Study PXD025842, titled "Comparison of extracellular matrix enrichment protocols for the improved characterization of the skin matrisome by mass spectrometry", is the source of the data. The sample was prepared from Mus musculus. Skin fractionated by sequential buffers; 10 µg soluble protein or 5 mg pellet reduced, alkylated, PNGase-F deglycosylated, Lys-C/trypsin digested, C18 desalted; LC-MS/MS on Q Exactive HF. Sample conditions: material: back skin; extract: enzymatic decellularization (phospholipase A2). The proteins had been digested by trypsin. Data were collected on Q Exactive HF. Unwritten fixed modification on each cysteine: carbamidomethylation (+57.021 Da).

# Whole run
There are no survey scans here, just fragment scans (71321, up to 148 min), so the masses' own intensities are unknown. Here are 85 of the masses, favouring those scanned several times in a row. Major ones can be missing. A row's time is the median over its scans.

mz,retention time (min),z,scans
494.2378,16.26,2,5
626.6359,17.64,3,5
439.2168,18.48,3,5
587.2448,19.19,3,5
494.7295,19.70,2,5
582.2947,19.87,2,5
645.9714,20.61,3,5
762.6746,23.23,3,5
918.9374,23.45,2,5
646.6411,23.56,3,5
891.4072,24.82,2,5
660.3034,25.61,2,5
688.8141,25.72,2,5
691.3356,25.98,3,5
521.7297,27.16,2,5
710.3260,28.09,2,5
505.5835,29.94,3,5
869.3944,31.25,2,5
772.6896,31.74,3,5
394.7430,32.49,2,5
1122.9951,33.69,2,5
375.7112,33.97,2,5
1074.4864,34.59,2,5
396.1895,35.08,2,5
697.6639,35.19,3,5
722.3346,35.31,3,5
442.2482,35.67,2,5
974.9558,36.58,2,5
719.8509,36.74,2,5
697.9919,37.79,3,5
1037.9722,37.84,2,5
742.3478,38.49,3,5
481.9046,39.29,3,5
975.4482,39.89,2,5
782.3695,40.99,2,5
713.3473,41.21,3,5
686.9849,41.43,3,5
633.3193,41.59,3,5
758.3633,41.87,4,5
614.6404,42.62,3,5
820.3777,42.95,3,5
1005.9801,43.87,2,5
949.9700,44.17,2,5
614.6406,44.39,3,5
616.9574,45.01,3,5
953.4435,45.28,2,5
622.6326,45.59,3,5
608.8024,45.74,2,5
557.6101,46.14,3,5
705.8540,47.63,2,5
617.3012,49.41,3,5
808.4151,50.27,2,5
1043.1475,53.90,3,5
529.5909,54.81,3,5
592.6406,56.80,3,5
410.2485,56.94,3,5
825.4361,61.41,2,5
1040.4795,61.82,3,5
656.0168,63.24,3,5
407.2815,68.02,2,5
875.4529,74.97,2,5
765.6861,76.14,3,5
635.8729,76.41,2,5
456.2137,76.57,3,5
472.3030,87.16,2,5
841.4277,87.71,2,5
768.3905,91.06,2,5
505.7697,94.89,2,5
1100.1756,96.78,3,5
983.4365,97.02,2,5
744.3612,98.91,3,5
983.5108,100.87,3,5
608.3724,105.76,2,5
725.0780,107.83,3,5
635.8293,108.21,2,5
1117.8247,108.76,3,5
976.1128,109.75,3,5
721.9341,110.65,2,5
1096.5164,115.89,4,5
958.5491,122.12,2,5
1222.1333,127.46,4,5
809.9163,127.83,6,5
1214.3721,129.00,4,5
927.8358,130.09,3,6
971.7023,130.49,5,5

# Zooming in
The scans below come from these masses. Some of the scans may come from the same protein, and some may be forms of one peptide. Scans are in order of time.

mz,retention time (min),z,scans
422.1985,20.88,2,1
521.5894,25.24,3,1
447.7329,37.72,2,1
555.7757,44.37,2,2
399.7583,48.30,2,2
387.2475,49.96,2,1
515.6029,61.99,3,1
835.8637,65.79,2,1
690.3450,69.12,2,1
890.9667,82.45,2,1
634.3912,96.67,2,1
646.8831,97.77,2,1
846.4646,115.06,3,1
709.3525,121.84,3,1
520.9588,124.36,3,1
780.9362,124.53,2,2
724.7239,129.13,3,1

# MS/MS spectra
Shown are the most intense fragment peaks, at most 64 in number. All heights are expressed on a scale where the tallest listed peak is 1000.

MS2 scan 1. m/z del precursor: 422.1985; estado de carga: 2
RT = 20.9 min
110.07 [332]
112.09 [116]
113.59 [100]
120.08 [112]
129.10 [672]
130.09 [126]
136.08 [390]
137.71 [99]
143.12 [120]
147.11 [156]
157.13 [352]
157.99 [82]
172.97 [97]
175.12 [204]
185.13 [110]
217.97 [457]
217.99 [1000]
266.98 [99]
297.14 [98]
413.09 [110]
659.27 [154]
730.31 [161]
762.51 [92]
Marked peaks: y1 147.11, y5 659.27, y6 730.31, b2 185.13, y1-H2O 129.10, y1-NH3 130.09, a2 157.13, imm(Y) 136.08
Peptide call: LASYM[+15.9949]DK
Estimated confidence: 0.95
From: Keratin, type I cytoskeletal 10 (Krt10, P02535) (or a close relative)

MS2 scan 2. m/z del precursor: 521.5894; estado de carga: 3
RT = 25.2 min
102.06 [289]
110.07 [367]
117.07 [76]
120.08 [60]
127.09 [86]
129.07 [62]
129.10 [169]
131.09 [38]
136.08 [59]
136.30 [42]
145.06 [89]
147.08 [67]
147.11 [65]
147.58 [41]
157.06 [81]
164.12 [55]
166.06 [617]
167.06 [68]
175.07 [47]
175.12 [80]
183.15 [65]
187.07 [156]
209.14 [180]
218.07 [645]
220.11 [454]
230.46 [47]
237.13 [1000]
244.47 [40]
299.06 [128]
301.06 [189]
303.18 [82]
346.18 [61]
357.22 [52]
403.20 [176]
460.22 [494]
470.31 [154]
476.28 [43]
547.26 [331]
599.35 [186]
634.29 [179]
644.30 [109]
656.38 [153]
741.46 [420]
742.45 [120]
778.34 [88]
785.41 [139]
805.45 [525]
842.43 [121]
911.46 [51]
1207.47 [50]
Marked peaks: y1 175.12, y4 346.18, y5 403.20, y6 460.22, y7 547.26, y8 634.29, y10 778.34, b3 357.22, b4 470.31, b5 599.35, b6 656.38, b7 785.41, b8 842.43, b9-H2O 911.46, imm(E) 102.06
Peptide call: RSLLEGEGSSSGGGGGR
Estimated confidence: 0.99
From: Keratin, type I cytoskeletal 10 (Krt10, P02535) (or a close relative)

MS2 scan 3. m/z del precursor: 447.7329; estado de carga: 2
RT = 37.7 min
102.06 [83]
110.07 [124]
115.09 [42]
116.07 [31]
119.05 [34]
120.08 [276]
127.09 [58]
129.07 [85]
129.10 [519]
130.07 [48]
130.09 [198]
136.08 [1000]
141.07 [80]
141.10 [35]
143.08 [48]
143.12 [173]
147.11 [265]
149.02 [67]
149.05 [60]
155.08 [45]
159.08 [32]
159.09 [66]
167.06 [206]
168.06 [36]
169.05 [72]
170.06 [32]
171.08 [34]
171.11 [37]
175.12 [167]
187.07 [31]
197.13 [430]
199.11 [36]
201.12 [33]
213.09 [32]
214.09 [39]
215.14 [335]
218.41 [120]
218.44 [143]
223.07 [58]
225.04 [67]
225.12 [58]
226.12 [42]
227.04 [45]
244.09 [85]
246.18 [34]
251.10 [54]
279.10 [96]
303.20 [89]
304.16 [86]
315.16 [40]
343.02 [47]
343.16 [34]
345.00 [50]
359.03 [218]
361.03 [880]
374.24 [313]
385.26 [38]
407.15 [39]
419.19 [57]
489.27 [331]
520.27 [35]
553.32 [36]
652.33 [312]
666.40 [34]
Marked peaks: y1 147.11, y2 246.18, y3 303.20, y4 374.24, y5 489.27, y6 652.33, y1-H2O 129.10, y1-NH3 130.09, b2-H2O 225.12, a1 102.06, a2 215.14, int. DAG 244.09, int. DAGV 343.16, int. YDAG 407.15, imm(Y) 136.08
Peptide call: ELYDAGVK
Estimated confidence: 0.99
From: Annexin A2 (Anxa2, P07356)

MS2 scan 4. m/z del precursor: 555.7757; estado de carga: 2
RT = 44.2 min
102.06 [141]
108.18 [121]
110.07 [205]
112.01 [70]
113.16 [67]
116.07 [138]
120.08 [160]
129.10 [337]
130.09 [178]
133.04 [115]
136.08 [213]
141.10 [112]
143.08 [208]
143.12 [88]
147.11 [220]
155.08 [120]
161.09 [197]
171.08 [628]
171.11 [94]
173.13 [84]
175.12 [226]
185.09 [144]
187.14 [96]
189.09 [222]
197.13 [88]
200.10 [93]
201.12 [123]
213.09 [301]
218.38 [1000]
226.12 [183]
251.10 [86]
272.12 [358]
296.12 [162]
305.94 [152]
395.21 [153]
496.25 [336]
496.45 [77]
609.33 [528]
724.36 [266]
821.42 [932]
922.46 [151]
Marked peaks: y1 175.12, y3 395.21, y4 496.25, y5 609.33, y6 724.36, y7 821.42, y8 922.46, b2 189.09, b2-H2O 171.08, b3-H2O 272.12, a2 161.09, int. PD-CO 185.09, int. PD 213.09, imm(Y) 136.08
Peptide call: STTPDITGYR
Estimated confidence: 0.99
From: Fibronectin (Fn1, P11276)

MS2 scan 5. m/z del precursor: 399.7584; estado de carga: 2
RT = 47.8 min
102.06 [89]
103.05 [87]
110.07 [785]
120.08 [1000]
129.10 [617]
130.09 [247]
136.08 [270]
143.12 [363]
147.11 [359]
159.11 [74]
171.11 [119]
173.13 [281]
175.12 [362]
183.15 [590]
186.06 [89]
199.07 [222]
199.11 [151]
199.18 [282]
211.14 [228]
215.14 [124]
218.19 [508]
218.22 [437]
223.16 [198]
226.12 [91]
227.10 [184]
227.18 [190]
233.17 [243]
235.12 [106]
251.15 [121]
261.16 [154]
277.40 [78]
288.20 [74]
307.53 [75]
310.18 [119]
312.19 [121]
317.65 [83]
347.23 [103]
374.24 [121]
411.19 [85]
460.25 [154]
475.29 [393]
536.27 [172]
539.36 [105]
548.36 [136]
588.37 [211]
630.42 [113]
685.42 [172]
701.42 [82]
Marked peaks: y1 147.11, y2 261.16, y3 374.24, y4 475.29, y5 588.37, y6 685.42, b2 211.14, y1-H2O 129.10, y1-NH3 130.09, a2 183.15, int. PIT 312.19
Peptide call: LPITLNK
Estimated confidence: 0.98
From: AP-2 complex subunit alpha-2 (Ap2a2, P17427) (or a close relative)

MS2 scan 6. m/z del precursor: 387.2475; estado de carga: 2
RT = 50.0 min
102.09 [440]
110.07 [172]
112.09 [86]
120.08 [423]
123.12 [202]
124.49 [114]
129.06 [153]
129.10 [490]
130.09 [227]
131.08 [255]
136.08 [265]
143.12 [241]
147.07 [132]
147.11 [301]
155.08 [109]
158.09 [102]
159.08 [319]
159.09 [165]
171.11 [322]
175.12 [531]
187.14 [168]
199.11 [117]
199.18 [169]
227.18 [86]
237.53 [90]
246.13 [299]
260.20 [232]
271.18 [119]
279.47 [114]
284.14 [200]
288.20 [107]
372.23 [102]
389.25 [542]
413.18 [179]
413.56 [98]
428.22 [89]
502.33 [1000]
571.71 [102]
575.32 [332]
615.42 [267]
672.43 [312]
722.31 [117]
Marked peaks: y1 175.12, y2 288.20, y3 389.25, y4 502.33, y5 615.42, y6 672.43, b2 159.08, y1-NH3 158.09, y2-NH3 271.18, y3-NH3 372.23, a2 131.08, imm(R-NH3) 112.09
Peptide call: TGIITLR
Estimated confidence: 0.75
Runners-up: TGLLTLR [0.20]
From: Desmoglein-1-alpha (Dsg1a, Q61495) (or a close relative)

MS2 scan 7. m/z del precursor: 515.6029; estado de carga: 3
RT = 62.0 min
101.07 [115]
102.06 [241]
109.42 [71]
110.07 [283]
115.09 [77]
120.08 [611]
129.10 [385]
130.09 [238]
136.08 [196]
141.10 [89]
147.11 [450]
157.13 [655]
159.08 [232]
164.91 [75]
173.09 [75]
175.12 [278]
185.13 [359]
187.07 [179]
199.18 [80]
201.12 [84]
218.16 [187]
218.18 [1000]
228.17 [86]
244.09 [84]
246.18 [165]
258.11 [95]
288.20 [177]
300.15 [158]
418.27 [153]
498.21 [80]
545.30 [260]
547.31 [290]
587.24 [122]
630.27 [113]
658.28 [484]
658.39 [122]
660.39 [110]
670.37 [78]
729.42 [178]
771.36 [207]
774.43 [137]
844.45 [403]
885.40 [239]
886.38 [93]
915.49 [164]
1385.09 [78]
Marked peaks: y1 147.11, y2 246.18, y4 418.27, y5 547.31, y6 660.39, y7 774.43, b2 187.07, b5 587.24, b6 658.28, b7 771.36, b8 885.40, y1-H2O 129.10, y1-NH3 130.09, y2-H2O 228.17, y4-NH3^2 201.12, a2 159.08, int. DAL 300.15, imm(E) 102.06
Peptide call: DAERDALNIETAVK
Estimated confidence: 0.99
From: Annexin A2 (Anxa2, P07356)

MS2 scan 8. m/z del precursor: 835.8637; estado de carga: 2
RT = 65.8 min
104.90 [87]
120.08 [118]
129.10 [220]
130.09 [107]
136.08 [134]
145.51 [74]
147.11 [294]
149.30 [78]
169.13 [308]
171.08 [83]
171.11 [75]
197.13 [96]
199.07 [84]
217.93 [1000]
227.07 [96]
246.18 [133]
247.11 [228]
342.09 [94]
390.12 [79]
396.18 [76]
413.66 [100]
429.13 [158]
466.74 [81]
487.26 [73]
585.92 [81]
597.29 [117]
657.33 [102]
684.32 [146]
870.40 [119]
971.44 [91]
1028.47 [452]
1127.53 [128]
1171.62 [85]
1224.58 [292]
Marked peaks: y1 147.11, y5 597.29, y6 684.32, y7 870.40, y8 971.44, y9 1028.47, y10 1127.53, y11 1224.58, y1-H2O 129.10, y1-NH3 130.09, b2-H2O 227.07, b3-H2O 342.09, b4-H2O 429.13, int. PV-CO 169.13, int. PV 197.13, imm(Y) 136.08
Peptide call: EDDSPVGTWSGTYEK
Estimated confidence: 0.99
From: Placenta-expressed transcript 1 protein (Plet1, Q8VEN2)

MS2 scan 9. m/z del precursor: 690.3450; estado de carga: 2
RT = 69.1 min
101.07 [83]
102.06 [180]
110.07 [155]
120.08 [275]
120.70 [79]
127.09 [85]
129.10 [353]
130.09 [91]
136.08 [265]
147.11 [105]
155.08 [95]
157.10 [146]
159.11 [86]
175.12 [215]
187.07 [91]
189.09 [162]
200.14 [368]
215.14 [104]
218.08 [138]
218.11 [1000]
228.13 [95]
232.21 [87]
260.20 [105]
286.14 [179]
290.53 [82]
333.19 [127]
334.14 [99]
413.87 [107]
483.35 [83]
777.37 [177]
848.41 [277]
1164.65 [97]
Marked peaks: y1 175.12, y3 333.19, y7 777.37, y8 848.41, b2 157.10, b3 286.14, a2 129.10, int. GEF 334.14, imm(E) 102.06, imm(F) 120.08
Peptide call: VGEFVATDLDTGR
Estimated confidence: 0.99
From: Desmoglein-1-alpha (Dsg1a, Q61495) (or a close relative)

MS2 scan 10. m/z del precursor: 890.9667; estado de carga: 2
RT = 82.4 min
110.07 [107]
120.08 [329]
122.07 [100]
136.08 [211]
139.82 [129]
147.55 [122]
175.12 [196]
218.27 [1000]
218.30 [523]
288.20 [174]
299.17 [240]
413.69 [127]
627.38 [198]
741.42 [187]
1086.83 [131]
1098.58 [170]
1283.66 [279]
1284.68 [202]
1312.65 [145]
Marked peaks: y1 175.12, y2 288.20, y5 627.38, y6 741.42, y9 1098.58, y11 1283.66, b3 299.17
Peptide call: ALNAQGQDLENPLELR
Estimated confidence: 0.90
From: Desmoglein-1-alpha (Dsg1a, Q61495) (or a close relative)

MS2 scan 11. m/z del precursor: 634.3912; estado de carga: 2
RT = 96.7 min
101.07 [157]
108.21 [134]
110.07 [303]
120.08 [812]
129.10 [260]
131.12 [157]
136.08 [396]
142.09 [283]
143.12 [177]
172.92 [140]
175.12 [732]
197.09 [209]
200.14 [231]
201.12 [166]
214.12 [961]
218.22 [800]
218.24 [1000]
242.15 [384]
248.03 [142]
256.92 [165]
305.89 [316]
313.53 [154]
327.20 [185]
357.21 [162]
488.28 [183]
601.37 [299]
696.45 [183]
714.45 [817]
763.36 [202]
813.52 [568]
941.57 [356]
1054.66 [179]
Marked peaks: y1 175.12, y4 488.28, y5 601.37, y6 714.45, y7 813.52, y8 941.57, y9 1054.66, b2 214.12, b3 327.20, b2-NH3 197.09, int. LQ 242.15, imm(Q) 101.07
Peptide call: VNLQVLIVVN[+0.9840]R
Estimated confidence: 0.98
From: Placenta-expressed transcript 1 protein (Plet1, Q8VEN2)

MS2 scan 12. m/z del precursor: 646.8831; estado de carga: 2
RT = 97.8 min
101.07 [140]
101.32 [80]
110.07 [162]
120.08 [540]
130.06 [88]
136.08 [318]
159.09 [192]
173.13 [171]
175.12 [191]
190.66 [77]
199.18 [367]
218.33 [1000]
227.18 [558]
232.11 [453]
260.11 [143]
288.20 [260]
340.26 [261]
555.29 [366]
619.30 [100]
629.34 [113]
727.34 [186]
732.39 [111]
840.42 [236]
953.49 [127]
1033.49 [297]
Marked peaks: y1 175.12, y5 555.29, y7 727.34, y8 840.42, b2 227.18, b3 340.26, a2 199.18
Peptide call: LLLLIGDPEGPR
Estimated confidence: 0.99
From: Alpha-sarcoglycan (Sgca, P82350)

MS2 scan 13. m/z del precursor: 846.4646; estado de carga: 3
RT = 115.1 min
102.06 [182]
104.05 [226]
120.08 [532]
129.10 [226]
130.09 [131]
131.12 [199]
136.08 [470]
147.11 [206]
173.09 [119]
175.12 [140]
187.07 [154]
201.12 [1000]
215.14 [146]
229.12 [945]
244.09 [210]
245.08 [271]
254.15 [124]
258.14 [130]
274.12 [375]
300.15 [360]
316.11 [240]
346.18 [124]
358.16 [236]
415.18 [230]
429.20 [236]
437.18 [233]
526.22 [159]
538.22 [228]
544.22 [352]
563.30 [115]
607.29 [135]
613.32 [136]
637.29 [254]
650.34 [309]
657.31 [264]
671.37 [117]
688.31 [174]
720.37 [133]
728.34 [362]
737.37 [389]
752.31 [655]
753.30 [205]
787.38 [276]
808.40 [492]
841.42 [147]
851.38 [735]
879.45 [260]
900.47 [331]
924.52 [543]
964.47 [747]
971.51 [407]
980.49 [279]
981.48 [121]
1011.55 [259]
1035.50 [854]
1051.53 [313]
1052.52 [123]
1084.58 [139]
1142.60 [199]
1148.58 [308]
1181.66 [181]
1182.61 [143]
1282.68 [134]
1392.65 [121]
Marked peaks: y1 147.11, y5 671.37, y8 924.52, y9 1011.55, y11 1181.66, y12 1282.68, b10 1142.60, y1-H2O 129.10, y1-NH3 130.09, b10-NH3^2 563.30, imm(E) 102.06, imm(F) 120.08, imm(Y) 136.08
Peptide call: LPVNRNTFAEITGLSPGVTYLFK
Estimated confidence: 0.90
From: Fibronectin (Fn1, P11276)

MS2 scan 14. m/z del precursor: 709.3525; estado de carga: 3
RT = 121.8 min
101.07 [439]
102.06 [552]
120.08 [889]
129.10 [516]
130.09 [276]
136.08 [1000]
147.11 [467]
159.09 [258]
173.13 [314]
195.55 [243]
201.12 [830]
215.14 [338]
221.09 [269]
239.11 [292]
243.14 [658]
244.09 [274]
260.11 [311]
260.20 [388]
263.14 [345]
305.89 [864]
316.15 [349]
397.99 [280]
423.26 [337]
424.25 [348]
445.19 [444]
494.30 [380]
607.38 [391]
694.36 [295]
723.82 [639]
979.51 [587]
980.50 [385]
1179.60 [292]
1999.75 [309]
Marked peaks: y1 147.11, y2 260.20, y3 423.26, y4 494.30, y5 607.38, y8 979.51, b3 316.15, b4 445.19, y1-H2O 129.10, y1-NH3 130.09, imm(Q) 101.07, imm(E) 102.06, imm(Y) 136.08
Peptide call: SDLEMQIESLNEELAYLK isolated at M+1
Estimated confidence: 0.90
From: Keratin, type I cytoskeletal 10 (Krt10, P02535) (or a close relative)

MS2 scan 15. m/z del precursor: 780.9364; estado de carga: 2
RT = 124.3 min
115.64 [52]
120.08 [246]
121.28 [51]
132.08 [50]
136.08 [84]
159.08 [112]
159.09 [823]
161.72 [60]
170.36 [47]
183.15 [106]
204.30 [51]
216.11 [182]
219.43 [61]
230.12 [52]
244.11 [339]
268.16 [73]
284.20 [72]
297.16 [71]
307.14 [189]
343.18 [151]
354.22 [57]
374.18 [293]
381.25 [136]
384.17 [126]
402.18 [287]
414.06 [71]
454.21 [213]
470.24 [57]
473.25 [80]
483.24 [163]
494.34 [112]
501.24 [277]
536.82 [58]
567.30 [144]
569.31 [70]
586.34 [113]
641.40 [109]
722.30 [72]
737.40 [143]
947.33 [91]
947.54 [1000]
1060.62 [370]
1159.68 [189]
Marked peaks: y2 307.14, y3 454.21, y4 567.30, y6 737.40, y8 947.54, y9 1060.62, y10 1159.68, b2 159.08, b4 402.18, b5 501.24, b4-H2O 384.17, b5-H2O 483.24, a4 374.18, a5 473.25, int. GW-CO 216.11, int. GW 244.11, int. PIG 268.16, int. IGL 284.20, int. GWV 343.18, int. IPIG 381.25, int. PIGLLF 641.40, imm(F) 120.08, imm(W) 159.09
Peptide call: SAGWVIPIGLLFCK
Estimated confidence: 0.99
From: Serotransferrin (Tf, Q921I1)

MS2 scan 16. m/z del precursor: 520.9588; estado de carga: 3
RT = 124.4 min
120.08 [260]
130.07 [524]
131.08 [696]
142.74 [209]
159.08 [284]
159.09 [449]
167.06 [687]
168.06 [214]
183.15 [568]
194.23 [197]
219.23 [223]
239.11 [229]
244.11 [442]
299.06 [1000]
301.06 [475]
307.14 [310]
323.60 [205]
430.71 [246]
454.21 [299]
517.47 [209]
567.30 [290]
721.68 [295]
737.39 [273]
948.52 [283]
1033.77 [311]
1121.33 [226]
The same neutral mass as scan 15, at another charge and at about the same time. Shared peaks include scan 15's b2, y2, y3, y4 and y6.
Marked peaks: y2 307.14, y3 454.21, y4 567.30, y6 737.39, b2 159.08, a2 131.08, imm(F) 120.08, imm(W) 159.09
Peptide call: SAGWVIPIGLLFCK
Estimated confidence: 0.90
From: Serotransferrin (Tf, Q921I1)

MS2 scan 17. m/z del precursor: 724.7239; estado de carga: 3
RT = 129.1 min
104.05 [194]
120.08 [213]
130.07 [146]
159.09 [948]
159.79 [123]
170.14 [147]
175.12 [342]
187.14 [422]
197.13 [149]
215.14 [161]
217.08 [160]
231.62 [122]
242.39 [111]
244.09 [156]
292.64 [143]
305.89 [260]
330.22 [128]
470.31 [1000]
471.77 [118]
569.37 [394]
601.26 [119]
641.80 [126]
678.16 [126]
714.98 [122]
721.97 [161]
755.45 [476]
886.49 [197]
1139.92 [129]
Marked peaks: y1 175.12, y4 470.31, y5 569.37, y6 755.45, y7 886.49, b2 215.14, b2-H2O 197.13, a2 187.14, int. TD 217.08, int. DQ 244.09, imm(M) 104.05, imm(W) 159.09
Peptide call: TLWTILDVTDQMWVPVVR
Estimated confidence: 0.90
From: Phosphoglycerate mutase 2 (Pgam2, O70250)

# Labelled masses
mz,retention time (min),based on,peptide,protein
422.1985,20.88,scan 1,LASYM[+15.9949]DK,Krt10 (or a close relative)
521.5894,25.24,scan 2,RSLLEGEGSSSGGGGGR,Krt10 (or a close relative)
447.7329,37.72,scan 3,ELYDAGVK,Anxa2
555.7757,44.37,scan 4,STTPDITGYR,Fn1
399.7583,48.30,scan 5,LPITLNK,Ap2a2 (or a close relative)
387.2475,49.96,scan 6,TGIITLR (I or L uncertain),Dsg1a (or a close relative)
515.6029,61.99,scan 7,DAERDALNIETAVK,Anxa2
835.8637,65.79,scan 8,EDDSPVGTWSGTYEK,Plet1
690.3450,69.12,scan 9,VGEFVATDLDTGR,Dsg1a (or a close relative)
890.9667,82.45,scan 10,ALNAQGQDLENPLELR,Dsg1a (or a close relative)
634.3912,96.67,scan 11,VNLQVLIVVN[+0.9840]R,Plet1
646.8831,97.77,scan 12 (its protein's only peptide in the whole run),LLLLIGDPEGPR,Sgca (rests on one peptide)
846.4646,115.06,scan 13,LPVNRNTFAEITGLSPGVTYLFK,Fn1
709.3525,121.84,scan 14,SDLEMQIESLNEELAYLK isolated at M+1,Krt10 (or a close relative)
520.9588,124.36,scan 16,SAGWVIPIGLLFCK,Tf
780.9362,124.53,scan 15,SAGWVIPIGLLFCK,Tf
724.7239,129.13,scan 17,TLWTILDVTDQMWVPVVR,Pgam2

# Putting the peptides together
- Scans 1, 2 and 14: 3 peptides of Keratin, type I cytoskeletal 10 (Krt10, P02535). These scans cover residues 155-161, 265-282 and 448-464 of its 570 residues.
- Scans 3 and 7: 2 peptides of Annexin A2 (Anxa2, P07356). These scans cover residues 34-47 and 197-204 of its 339 residues.
- Scans 4 and 13: 2 peptides of Fibronectin (Fn1, P11276). These scans cover residues 953-975 and 1197-1206 of its 2477 residues.
- Scans 6, 9 and 10: 3 peptides of Desmoglein-1-alpha (Dsg1a, Q61495). These scans cover residues 129-144, 404-416 and 439-445 of its 1057 residues. Each could also come from a close relative.
- Scans 8 and 11: 2 peptides of Placenta-expressed transcript 1 protein (Plet1, Q8VEN2). These scans cover residues 80-94 and 127-137 of its 237 residues.